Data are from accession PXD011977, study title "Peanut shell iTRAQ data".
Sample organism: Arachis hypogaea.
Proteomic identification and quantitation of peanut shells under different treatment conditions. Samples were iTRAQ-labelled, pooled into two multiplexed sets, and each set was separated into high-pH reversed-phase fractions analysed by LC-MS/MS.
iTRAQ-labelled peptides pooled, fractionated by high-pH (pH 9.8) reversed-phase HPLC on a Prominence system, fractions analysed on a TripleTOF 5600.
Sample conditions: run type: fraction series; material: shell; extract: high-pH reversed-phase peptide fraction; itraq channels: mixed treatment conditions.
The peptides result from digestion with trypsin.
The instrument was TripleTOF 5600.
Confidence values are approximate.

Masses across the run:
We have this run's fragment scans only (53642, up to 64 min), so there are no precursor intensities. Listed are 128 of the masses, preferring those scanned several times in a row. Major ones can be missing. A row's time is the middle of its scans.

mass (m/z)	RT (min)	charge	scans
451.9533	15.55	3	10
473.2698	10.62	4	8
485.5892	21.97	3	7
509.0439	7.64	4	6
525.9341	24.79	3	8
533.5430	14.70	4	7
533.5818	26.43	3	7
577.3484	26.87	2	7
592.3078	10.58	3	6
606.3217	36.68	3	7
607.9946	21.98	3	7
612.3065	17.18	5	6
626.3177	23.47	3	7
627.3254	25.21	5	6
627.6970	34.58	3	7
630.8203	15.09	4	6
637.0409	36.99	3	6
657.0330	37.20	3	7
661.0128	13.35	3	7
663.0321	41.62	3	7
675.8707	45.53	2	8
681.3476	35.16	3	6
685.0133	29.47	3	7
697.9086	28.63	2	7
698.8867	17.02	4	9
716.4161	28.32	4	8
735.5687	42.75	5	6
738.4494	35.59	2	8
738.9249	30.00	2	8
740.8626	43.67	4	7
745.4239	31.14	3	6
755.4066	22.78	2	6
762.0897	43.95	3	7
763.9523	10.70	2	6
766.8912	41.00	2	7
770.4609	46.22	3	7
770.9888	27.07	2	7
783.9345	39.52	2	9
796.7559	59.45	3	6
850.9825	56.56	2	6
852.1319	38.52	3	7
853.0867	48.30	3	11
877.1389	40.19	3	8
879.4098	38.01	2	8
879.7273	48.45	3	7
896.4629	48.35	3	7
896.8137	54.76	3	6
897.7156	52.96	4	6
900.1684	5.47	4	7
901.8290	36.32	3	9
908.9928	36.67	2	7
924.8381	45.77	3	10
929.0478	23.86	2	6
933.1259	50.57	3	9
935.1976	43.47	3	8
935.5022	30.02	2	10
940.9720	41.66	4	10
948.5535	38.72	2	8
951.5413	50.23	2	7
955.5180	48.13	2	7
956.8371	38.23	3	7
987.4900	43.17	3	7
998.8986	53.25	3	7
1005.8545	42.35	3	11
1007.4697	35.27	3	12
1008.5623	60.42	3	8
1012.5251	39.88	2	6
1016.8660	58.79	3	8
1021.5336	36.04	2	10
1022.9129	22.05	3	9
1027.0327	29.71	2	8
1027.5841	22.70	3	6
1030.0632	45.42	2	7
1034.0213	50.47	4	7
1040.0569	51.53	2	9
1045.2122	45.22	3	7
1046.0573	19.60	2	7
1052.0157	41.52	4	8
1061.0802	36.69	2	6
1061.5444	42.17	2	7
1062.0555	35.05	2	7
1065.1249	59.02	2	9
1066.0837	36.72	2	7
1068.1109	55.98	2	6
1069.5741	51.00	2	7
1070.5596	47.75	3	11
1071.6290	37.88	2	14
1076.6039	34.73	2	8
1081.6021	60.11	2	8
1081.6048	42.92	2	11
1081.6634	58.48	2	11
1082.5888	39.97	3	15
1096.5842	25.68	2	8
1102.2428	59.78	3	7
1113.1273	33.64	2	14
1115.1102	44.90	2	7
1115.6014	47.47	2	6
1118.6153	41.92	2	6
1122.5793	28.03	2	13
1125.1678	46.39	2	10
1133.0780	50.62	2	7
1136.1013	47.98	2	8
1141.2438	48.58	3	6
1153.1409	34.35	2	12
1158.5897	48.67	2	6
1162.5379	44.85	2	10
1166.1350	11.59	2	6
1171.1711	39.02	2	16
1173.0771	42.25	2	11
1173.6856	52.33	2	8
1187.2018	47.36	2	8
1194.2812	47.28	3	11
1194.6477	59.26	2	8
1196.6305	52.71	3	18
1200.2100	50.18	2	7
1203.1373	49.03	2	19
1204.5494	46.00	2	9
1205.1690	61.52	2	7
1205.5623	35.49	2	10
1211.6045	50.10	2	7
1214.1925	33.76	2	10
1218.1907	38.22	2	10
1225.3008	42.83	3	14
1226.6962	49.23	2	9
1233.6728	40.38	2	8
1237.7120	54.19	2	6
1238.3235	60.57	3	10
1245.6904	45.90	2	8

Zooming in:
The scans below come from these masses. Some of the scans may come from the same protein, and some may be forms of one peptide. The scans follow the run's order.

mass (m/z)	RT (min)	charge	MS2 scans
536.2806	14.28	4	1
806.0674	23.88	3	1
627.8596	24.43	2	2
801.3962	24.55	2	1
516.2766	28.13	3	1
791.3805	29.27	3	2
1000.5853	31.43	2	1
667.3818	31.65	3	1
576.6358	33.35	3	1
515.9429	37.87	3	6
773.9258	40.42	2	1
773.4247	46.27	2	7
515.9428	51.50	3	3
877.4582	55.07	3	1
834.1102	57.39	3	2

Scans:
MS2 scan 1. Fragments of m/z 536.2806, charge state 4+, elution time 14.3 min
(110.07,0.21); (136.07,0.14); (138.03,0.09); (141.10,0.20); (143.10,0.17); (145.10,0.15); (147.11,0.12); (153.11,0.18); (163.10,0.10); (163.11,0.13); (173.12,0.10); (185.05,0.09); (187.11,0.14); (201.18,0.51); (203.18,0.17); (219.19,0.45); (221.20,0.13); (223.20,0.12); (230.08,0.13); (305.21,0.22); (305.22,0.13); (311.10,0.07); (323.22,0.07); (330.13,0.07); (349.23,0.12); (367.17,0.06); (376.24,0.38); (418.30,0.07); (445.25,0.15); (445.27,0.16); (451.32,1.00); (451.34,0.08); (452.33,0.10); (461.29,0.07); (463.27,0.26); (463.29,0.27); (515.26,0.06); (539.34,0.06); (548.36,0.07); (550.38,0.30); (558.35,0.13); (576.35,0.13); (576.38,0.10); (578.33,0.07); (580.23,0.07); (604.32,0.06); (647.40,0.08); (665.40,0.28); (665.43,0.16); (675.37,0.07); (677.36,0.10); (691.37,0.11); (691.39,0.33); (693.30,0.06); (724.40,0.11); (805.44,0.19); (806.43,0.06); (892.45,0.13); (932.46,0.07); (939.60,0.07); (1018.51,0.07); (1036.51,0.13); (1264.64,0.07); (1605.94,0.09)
Peak labels: 451.32 is y1, 550.38 is y2, 665.40 is y3, 463.29 is b2, 691.39 is b4, 805.44 is b5, 1036.51 is b8, 1264.64 is b10, 647.40 is y3-H2O, 445.27 is b2-H2O, 558.35 is b3-H2O, 932.46 is b7-NH3, 1018.51 is b8-H2O
Possible sequences:
1. (+304.21)-ASIDNSGSIDNVDVK(+304.21): near certain

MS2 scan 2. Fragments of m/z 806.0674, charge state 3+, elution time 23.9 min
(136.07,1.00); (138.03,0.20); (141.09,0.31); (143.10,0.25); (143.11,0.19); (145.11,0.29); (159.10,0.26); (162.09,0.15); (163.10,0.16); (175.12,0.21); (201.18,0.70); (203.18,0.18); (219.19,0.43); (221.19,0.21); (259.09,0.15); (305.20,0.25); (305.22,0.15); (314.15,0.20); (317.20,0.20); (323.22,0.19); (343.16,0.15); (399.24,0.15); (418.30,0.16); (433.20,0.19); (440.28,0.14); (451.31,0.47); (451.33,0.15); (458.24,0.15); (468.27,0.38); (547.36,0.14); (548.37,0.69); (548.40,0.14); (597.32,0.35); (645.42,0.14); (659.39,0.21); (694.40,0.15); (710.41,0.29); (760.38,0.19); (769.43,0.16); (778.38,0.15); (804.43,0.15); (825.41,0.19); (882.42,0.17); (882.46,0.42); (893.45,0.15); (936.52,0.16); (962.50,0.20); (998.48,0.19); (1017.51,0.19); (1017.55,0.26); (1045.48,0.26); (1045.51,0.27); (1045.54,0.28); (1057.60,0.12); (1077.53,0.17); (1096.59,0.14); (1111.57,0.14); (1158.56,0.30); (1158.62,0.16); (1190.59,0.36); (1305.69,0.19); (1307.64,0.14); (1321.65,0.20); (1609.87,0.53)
Peak labels: 548.37 is y2, 468.27 is b1, 597.32 is b2, 710.41 is b3, 882.46 is b5, 1045.51 is b6, 1158.62 is b7, 1321.65 is b8, 659.39 is y3-H2O, 962.50 is y6-H2O, 1077.53 is y7-NH3, 440.28 is a1, 136.07 is immonium Y
Possible sequences:
1. (+304.21)-YEIDGYIYNSSEEPK(+304.21) with an M+1 precursor: likely
2. (+304.21)-YEIDGYIYN(+0.98)SSEEPK(+304.21): long shot

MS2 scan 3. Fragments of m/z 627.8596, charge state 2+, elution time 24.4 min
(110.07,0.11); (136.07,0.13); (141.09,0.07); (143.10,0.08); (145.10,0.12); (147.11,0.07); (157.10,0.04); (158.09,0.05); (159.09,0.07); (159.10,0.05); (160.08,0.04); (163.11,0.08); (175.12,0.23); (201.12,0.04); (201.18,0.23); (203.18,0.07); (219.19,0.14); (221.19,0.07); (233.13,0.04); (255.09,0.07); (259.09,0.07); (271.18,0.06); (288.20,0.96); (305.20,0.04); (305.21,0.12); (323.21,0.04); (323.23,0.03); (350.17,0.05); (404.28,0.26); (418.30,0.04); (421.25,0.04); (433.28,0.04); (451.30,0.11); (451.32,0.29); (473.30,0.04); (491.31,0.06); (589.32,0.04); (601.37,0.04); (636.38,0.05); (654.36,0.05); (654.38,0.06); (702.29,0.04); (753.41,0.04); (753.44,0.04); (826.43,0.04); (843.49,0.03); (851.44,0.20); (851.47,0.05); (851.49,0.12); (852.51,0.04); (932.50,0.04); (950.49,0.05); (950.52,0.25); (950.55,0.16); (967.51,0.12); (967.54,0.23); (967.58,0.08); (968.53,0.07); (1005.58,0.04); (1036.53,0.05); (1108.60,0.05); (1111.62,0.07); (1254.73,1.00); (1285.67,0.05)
Peak labels: 175.12 is y1, 288.20 is y2, 601.37 is y5, 851.47 is y7, 404.28 is b1, 491.31 is b2, 654.38 is b3, 753.44 is b4, 852.51 is b5, 967.54 is b6, 158.09 is y1-NH3, 271.18 is y2-NH3, 473.30 is b2-H2O, 1254.73 is precursor, 350.17 is int. SYV, 136.07 is immonium Y, 305.21 is whole tag
Possible sequences:
1. (+304.21)-VSYVVDLR: near certain

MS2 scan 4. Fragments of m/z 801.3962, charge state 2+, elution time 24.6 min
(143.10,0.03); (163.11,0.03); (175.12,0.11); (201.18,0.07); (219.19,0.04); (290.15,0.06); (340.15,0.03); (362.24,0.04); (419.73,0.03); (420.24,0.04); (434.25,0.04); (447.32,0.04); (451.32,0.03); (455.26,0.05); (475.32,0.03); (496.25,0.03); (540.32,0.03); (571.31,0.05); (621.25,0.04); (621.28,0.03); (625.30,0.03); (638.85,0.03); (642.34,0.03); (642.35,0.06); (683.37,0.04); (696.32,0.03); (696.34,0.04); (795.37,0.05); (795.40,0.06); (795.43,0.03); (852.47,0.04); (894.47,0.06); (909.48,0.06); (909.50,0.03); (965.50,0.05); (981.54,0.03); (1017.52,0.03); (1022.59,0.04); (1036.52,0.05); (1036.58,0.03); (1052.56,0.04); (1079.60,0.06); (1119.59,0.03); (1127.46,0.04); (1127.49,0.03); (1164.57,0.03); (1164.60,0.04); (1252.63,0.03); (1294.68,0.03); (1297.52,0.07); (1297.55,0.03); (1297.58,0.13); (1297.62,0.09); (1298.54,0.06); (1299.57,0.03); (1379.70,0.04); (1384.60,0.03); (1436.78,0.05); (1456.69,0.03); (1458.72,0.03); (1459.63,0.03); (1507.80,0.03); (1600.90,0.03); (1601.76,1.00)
Peak labels: 175.12 is y1, 290.15 is y2, 621.25 is y5, 1127.46 is y9, 362.24 is b1, 475.32 is b2, 852.47 is b5, 981.54 is b6, 1052.56 is b7, 447.32 is a2
Possible sequences:
1. (+304.21)-GLTFEEAMEDR: very likely
Further peaks fit a co-eluting peptide: (+304.21)-EHAPVALGASGAAAVVAESYAR, 3+, precursor 801.09. Ions: 571.31 is b2, 625.30 is y5, 642.35 is b3, 795.40 is y7, 965.50 is y9, 1022.59 is b7, 1164.60 is y12, 1379.70 is y15, 1436.78 is b13

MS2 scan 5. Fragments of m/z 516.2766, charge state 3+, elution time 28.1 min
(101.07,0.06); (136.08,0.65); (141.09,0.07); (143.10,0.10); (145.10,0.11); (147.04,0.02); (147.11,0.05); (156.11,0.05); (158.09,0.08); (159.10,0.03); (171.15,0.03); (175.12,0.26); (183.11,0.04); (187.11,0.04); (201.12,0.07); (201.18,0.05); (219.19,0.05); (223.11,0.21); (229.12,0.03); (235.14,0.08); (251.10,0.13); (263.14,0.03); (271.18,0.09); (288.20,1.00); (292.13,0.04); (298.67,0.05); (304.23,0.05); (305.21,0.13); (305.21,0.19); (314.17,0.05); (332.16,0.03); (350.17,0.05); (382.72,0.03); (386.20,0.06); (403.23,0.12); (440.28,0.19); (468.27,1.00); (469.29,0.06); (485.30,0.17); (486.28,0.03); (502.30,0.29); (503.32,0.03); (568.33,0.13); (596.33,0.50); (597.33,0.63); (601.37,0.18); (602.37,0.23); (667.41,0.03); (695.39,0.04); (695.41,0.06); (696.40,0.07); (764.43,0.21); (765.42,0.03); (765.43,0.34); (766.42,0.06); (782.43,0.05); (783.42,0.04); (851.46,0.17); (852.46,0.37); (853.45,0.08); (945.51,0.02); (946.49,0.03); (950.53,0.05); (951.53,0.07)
Peak labels: 175.12 is y1, 288.20 is y2, 403.23 is y3, 502.30 is y4, 601.37 is y5, 764.43 is y6, 382.72 is y6²⁺, 851.46 is y7, 950.53 is y8, 468.27 is b1, 596.33 is b2, 782.43 is b4, 945.51 is b5, 158.09 is y1-NH3, 271.18 is y2-NH3, 386.20 is y3-NH3, 765.42 is b4-NH3, 440.28 is a1, 568.33 is a2, 667.41 is a3, 187.11 is int. VS, 201.12 is int. DL-CO, 223.11 is int. SY-CO, 229.12 is int. DL, 235.14 is int. YV-CO, 251.10 is int. SY, 263.14 is int. YV, 314.17 is int. VVD, 332.16 is int. VSY-H2O, 350.17 is int. VSY, 101.07 is immonium Q, 136.08 is immonium Y, 597.33 is b2 iso1, 602.37 is y5 iso1, 765.43 is y6 iso1, 766.42 is b4-NH3 iso1, 852.46 is y7 iso1
Possible sequences:
1. (+304.21)-YQVSYVVDLR with an M+1 precursor: very likely

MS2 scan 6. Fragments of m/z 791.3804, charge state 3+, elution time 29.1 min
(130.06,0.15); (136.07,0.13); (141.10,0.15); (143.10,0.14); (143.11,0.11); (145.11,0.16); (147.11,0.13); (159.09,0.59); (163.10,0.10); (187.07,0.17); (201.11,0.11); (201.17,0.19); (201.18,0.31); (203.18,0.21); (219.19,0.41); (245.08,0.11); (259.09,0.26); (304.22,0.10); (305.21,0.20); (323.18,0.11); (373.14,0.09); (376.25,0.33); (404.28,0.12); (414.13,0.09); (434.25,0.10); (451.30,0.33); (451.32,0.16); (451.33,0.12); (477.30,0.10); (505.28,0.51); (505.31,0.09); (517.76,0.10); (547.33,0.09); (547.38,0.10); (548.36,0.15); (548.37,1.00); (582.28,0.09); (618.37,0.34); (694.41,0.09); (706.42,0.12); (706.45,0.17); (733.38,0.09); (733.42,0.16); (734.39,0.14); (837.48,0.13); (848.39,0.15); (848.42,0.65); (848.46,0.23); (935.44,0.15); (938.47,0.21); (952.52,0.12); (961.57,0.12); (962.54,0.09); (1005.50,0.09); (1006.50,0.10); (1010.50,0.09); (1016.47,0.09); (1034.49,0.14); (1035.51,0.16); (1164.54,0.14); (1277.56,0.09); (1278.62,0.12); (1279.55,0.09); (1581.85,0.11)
Peak labels: 451.32 is y1, 548.37 is y2, 706.45 is y4, 837.48 is y5, 952.52 is y6, 376.25 is b1, 618.37 is b3, 733.42 is b4, 848.42 is b5, 1006.50 is y7-NH3, 477.30 is a2, 373.14 is int. DAAD, 159.09 is immonium W
Possible sequences:
1. (+304.21)-AELDDWEDAADMSAPK(+304.21): near certain

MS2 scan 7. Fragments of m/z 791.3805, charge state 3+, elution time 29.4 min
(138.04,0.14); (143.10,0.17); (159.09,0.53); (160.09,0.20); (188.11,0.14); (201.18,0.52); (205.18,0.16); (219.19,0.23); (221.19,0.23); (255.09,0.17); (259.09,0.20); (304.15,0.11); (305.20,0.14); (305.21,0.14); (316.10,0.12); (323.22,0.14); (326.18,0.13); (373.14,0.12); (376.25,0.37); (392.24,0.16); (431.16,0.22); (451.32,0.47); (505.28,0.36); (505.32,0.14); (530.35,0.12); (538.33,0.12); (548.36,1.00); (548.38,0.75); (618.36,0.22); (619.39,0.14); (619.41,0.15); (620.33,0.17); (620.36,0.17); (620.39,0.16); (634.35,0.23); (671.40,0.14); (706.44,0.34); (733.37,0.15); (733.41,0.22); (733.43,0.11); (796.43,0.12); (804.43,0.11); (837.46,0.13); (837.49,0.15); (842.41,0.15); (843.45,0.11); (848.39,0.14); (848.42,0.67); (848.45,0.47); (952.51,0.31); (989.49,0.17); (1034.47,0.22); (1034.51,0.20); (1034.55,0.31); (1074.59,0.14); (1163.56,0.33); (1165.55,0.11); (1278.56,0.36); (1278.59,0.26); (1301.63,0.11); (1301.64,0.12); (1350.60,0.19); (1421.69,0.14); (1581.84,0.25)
Same precursor as scan 6 and at about the same time. Recurring here: that scan's b1, b4, b5, y1, y4, y5 and y6.
Peak labels: 451.32 is y1, 619.41 is y3, 706.44 is y4, 837.49 is y5, 952.51 is y6, 376.25 is b1, 505.28 is b2, 733.41 is b4, 848.42 is b5, 1034.51 is b6, 1163.56 is b7, 1278.59 is b8, 373.14 is int. DAAD, 431.16 is int. DWE, 159.09 is immonium W, 305.21 is whole tag
Possible sequences:
1. (+304.21)-AELDDWEDAADMSAPK(+304.21): near certain

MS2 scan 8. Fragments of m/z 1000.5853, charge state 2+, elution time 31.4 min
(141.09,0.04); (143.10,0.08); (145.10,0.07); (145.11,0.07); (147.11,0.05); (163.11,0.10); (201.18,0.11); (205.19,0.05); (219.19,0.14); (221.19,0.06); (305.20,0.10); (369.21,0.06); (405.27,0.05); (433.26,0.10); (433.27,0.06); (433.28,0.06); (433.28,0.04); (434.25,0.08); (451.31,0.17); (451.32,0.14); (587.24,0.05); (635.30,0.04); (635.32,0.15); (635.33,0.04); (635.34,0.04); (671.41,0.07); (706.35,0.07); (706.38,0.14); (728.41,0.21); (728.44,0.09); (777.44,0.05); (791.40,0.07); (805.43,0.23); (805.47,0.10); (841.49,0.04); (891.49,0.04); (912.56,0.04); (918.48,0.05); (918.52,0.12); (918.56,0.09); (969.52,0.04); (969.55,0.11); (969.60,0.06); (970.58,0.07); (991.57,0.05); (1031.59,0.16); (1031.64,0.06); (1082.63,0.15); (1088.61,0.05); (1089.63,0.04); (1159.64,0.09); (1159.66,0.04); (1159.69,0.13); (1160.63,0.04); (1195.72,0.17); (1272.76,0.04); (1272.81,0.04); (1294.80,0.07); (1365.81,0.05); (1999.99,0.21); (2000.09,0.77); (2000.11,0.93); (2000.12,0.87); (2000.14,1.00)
Peak labels: 451.32 is y1, 671.41 is y3, 912.56 is y6, 969.55 is y7, 1082.63 is y8, 1195.72 is y9, 1294.80 is y10, 433.27 is b1, 635.33 is b3, 706.38 is b4, 805.43 is b5, 918.52 is b6, 1031.59 is b7, 1088.61 is b8, 1159.66 is b9, 1272.76 is b10, 405.27 is a1, 777.44 is a5, 991.57 is precursor-H2O²⁺
Possible sequences:
1. (+304.21)-QSDAVLLGAIGGYK(+304.21): near certain

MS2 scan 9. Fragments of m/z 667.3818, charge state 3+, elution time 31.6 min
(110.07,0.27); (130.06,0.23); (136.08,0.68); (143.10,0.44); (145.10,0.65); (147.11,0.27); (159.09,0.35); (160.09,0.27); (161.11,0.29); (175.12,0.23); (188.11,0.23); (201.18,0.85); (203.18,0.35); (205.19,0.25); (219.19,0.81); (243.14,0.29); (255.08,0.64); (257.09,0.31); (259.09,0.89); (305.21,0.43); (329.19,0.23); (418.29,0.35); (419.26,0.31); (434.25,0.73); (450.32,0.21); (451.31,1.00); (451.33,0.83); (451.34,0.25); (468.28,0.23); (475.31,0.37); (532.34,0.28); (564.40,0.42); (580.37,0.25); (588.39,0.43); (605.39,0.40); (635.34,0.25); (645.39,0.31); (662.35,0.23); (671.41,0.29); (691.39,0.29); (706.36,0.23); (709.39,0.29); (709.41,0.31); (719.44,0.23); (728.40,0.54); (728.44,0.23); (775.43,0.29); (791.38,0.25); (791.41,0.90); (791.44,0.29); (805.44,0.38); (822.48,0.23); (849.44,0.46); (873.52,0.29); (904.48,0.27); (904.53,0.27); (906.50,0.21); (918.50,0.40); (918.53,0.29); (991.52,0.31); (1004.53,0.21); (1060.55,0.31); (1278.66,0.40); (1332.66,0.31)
Same neutral mass as scan 8, at another charge and at about the same time. The peaks in common include scan 8's b5, b6, y1 and y3.
Peak labels: 451.33 is y1, 671.41 is y3, 728.44 is y4, 635.34 is b3, 706.36 is b4, 805.44 is b5, 918.53 is b6, 136.08 is immonium Y, 305.21 is whole tag
Possible sequences:
1. (+304.21)-QSDAVLLGAIGGYK(+304.21): very likely

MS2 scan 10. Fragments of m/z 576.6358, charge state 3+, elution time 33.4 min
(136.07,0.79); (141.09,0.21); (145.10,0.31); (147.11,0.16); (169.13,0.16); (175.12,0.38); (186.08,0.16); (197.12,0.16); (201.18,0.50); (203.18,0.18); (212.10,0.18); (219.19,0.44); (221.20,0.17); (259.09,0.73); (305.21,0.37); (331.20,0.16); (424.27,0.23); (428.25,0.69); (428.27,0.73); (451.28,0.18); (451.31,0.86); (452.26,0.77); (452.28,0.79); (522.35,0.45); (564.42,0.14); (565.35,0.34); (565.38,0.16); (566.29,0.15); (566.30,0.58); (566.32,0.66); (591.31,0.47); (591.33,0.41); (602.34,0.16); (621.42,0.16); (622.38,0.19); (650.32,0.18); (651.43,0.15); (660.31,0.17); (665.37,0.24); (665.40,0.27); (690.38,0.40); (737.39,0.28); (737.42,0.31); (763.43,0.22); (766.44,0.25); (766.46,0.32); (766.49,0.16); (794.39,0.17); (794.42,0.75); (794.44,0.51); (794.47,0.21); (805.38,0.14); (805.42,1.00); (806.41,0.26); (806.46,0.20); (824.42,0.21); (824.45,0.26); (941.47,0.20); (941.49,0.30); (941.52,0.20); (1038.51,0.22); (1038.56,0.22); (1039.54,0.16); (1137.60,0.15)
Peak labels: 175.12 is y1, 428.25 is y4, 591.33 is y5, 690.38 is y6, 805.42 is y7, 452.28 is b1, 622.38 is b3, 737.42 is b4, 824.45 is b5, 1038.56 is b7, 1137.60 is b8, 136.07 is immonium Y, 305.21 is whole tag
Possible sequences:
1. (+304.21)-FLGN(+0.98)SVDVYPVGR: near certain

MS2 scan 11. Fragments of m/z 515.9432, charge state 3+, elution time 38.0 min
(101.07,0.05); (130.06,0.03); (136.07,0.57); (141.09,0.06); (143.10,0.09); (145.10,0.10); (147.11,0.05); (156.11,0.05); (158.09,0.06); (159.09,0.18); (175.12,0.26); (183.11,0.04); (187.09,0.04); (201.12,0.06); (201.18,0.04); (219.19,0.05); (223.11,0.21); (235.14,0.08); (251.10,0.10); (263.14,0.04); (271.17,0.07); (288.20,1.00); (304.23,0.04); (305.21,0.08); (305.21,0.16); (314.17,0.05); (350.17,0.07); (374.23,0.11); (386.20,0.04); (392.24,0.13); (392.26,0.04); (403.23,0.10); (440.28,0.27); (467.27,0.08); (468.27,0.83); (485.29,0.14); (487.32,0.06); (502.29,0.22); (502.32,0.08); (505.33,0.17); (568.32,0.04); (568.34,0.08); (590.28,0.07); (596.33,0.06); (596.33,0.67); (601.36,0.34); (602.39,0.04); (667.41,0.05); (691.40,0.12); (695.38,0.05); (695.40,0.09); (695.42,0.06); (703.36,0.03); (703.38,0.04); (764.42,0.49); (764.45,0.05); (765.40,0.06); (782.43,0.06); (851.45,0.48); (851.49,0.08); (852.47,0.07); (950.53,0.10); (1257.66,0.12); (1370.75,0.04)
Against scan 3, this peptide measures about 291.10 Da heavier. Recurring here: scan 3's y1, y2, y5 and y7. Moved by the same mass: scan 3's b2 to 782.43 (b4 here).
Peak labels: 175.12 is y1, 288.20 is y2, 403.23 is y3, 502.29 is y4, 601.36 is y5, 764.42 is y6, 851.45 is y7, 950.53 is y8, 468.27 is b1, 596.33 is b2, 695.40 is b3, 782.43 is b4, 158.09 is y1-NH3, 271.17 is y2-NH3, 386.20 is y3-NH3, 765.40 is b4-NH3, 440.28 is a1, 568.34 is a2, 667.41 is a3, 223.11 is int. SY-CO, 235.14 is int. YV-CO, 251.10 is int. SY, 263.14 is int. YV, 314.17 is int. VVD, 350.17 is int. VSY, 101.07 is immonium Q, 136.07 is immonium Y, 305.21 is whole tag
Possible sequences:
1. (+304.21)-YQVSYVVDLR: near certain

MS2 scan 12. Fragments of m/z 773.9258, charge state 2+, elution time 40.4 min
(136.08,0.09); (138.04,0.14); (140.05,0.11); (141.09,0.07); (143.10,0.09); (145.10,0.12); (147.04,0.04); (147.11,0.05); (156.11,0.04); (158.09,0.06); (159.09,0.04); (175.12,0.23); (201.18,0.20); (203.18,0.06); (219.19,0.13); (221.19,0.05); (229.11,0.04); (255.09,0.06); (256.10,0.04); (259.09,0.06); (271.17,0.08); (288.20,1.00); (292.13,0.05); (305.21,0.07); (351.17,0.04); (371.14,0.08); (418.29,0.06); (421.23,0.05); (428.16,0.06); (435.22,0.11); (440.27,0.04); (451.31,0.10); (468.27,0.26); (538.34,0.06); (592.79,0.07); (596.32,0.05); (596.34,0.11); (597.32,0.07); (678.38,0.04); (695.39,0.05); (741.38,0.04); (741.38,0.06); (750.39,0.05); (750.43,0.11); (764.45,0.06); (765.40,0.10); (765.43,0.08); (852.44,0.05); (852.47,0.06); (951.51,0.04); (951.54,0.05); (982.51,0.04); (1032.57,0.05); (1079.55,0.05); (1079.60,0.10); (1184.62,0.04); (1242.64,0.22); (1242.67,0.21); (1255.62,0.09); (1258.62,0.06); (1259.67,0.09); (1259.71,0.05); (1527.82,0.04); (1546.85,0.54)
Peak labels: none made
Possible sequences: not identified

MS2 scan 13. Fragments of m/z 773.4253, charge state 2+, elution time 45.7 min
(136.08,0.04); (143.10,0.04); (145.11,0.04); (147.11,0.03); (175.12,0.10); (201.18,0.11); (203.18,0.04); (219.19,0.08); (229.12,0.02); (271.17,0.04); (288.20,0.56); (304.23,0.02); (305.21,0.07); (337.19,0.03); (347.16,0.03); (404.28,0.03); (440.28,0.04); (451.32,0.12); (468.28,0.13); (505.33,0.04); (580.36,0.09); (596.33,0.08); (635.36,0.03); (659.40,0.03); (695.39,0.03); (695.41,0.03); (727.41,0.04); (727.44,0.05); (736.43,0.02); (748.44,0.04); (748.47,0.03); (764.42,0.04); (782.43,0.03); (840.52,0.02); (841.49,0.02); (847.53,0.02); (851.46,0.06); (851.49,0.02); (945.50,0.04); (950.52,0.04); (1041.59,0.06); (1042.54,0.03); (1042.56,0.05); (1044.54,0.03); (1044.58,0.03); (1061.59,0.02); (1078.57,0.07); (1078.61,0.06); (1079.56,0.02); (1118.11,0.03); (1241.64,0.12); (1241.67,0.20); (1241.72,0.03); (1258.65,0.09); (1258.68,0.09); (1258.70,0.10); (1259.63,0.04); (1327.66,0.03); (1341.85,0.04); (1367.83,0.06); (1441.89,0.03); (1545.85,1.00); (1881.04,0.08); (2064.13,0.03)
Same neutral mass as scan 11, at another charge, but 8 min later. Shared peaks include that scan's b2, b3, b4, y1, y2, y6, y7 and y8.
Peak labels: 175.12 is y1, 288.20 is y2, 764.42 is y6, 851.46 is y7, 950.52 is y8, 1078.57 is y9, 468.28 is b1, 596.33 is b2, 695.39 is b3, 782.43 is b4, 945.50 is b5, 1044.58 is b6, 1258.65 is b8, 271.17 is y2-NH3, 1241.64 is b8-NH3, 440.28 is a1, 1545.85 is precursor, 136.08 is immonium Y
Possible sequences:
1. (+304.21)-YQVSYVVDLR: near certain

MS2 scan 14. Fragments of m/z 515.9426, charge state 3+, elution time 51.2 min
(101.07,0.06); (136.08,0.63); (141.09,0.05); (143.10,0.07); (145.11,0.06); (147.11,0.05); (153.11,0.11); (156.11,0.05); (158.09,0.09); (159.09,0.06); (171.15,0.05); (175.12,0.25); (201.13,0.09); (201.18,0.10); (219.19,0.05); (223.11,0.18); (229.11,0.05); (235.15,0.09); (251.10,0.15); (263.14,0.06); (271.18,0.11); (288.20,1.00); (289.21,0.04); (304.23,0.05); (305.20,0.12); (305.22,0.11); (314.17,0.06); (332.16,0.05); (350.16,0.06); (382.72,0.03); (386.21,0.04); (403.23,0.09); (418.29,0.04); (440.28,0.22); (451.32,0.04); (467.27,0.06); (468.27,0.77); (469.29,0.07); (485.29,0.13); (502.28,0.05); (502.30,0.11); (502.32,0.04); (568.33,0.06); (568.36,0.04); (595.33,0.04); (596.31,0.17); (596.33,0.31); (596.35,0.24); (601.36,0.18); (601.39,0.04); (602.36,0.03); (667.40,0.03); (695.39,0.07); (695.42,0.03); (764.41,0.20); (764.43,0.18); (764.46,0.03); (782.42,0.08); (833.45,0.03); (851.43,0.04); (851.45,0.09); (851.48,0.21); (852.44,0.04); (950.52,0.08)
Same precursor as scan 11, but 13 min later. The peaks in common include that scan's y1, y2, y3, y4, y5, y6, y7 and y8.
Peak labels: 175.12 is y1, 288.20 is y2, 403.23 is y3, 502.30 is y4, 601.36 is y5, 764.43 is y6, 382.72 is y6²⁺, 851.45 is y7, 950.52 is y8, 468.27 is b1, 596.33 is b2, 695.39 is b3, 782.42 is b4, 158.09 is y1-NH3, 271.18 is y2-NH3, 386.21 is y3-NH3, 833.45 is y7-H2O, 440.28 is a1, 667.40 is a3, 223.11 is int. SY-CO, 229.11 is int. DL, 251.10 is int. SY, 263.14 is int. YV, 314.17 is int. VVD, 136.08 is immonium Y
Possible sequences:
1. (+304.21)-YQVSYVVDLR: near certain

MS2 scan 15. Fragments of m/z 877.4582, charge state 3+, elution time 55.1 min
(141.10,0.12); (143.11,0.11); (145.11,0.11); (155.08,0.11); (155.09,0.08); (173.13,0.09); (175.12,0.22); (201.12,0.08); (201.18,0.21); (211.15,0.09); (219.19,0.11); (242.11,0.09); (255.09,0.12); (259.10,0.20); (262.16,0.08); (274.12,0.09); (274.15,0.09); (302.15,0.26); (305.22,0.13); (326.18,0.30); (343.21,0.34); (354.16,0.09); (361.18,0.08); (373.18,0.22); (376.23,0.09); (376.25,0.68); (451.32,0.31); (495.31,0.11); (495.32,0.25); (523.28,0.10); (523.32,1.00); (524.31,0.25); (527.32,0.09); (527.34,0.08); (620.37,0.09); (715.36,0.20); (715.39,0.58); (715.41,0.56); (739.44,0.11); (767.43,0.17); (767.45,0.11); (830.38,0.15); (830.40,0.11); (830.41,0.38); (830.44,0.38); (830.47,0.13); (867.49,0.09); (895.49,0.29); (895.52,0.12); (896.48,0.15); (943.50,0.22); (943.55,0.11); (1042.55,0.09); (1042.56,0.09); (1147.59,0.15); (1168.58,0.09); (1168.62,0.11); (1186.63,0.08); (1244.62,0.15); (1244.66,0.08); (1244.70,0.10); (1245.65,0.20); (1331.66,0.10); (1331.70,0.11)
Peak labels: 175.12 is y1, 343.21 is y3, 527.34 is y5, 715.39 is y7, 830.41 is y8, 943.50 is y9, 1147.59 is y11, 1244.66 is y12, 1331.70 is y13, 376.25 is b1, 523.32 is b2, 620.37 is b3, 767.45 is b4, 895.49 is b5, 1042.56 is b6, 1186.63 is b8, 326.18 is y3-NH3, 1168.62 is b8-H2O, 495.32 is a2, 739.44 is a4, 173.13 is int. SI-CO, 201.12 is int. SI, 211.15 is int. IP, 242.11 is int. SPG, 302.15 is int. PGF, 373.18 is int. PFQ
Possible sequences:
1. (+304.21)-AFPFQFGSISPGFIN(+0.98)GMAIPAR: near certain

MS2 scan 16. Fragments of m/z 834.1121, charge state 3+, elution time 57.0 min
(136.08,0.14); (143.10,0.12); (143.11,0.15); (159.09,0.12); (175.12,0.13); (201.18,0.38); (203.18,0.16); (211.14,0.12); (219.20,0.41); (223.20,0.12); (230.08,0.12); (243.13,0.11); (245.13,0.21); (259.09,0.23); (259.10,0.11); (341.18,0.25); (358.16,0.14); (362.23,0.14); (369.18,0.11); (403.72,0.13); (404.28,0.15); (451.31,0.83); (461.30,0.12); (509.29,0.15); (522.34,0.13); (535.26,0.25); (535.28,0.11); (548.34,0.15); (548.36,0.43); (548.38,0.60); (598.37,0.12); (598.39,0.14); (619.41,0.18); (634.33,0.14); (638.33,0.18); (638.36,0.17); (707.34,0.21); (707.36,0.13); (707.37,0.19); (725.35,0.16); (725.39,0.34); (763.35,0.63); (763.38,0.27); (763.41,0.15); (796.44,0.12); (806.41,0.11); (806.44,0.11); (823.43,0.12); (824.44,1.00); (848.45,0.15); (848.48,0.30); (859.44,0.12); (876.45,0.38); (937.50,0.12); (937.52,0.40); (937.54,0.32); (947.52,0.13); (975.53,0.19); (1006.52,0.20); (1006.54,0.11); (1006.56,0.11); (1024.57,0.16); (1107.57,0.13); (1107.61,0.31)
Peak labels: 451.31 is y1, 548.38 is y2, 619.41 is y3, 848.48 is y5, 362.23 is b1, 638.36 is b3, 725.39 is b4, 824.44 is b5, 937.54 is b6, 1024.57 is b7, 707.36 is b4-H2O, 806.44 is b5-H2O, 1006.56 is b7-H2O, 1107.61 is b8-H2O
Possible sequences:
1. (+304.21)-GFESVLSTLEDAVNDAPK(+304.21): near certain

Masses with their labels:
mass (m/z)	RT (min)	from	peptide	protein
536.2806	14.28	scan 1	(+304.21)-ASIDNSGSIDNVDVK(+304.21)	Oxysterol-binding protein (A0A445A9I3)
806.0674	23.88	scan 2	(+304.21)-YEIDGYIYNSSEEPK(+304.21) with an M+1 precursor (uncertain)	Oxysterol-binding protein (A0A445A9I3)
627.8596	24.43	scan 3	(+304.21)-VSYVVDLR	Legume lectin domain-containing protein (A0A445BCR7)
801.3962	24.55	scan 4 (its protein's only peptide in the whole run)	(+304.21)-GLTFEEAMEDR	Uncharacterized protein (A0A444XBV6) (rests on one peptide)
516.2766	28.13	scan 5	(+304.21)-YQVSYVVDLR with an M+1 precursor	Legume lectin domain-containing protein (A0A445BCR7)
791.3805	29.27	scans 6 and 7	(+304.21)-AELDDWEDAADMSAPK(+304.21)	Eukaryotic translation initiation factor 4G (A0A445CUT3)
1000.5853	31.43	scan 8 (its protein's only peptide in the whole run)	(+304.21)-QSDAVLLGAIGGYK(+304.21)	Isopropylmalate dehydrogenase-like domain-containing protein (A0A445AXK2) (rests on one peptide)
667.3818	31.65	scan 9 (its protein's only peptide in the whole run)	(+304.21)-QSDAVLLGAIGGYK(+304.21)	Isopropylmalate dehydrogenase-like domain-containing protein (A0A445AXK2) (rests on one peptide)
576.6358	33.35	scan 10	(+304.21)-FLGN(+0.98)SVDVYPVGR	Oxysterol-binding protein (A0A445A9I3)
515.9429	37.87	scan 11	(+304.21)-YQVSYVVDLR	Legume lectin domain-containing protein (A0A445BCR7)
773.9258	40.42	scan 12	unknown	-
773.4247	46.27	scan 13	(+304.21)-YQVSYVVDLR	Legume lectin domain-containing protein (A0A445BCR7)
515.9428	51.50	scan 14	(+304.21)-YQVSYVVDLR	Legume lectin domain-containing protein (A0A445BCR7)
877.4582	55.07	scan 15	(+304.21)-AFPFQFGSISPGFIN(+0.98)GMAIPAR	Eukaryotic translation initiation factor 4G (A0A445CUT3)
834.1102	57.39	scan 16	(+304.21)-GFESVLSTLEDAVNDAPK(+304.21)	Eukaryotic translation initiation factor 4G (A0A445CUT3)

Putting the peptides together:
- Scans 1, 2 and 10: 3 peptides of Oxysterol-binding protein (Ahy_B03g068376, A0A445A9I3). These scans cover residues 196-208, 271-285 and 427-441 of its 456 residues.
- Scans 3, 5, 11, 13 and 14: 2 peptides of Legume lectin domain-containing protein (Ahy_A09g041438, A0A445BCR7). These scans cover residues 224-233 of its 281 residues.
- Scans 6, 7, 15 and 16: 3 peptides of Eukaryotic translation initiation factor 4G (Ahy_A06g029973, A0A445CUT3). These scans cover residues 155-176, 948-963 and 1687-1704 of its 1796 residues.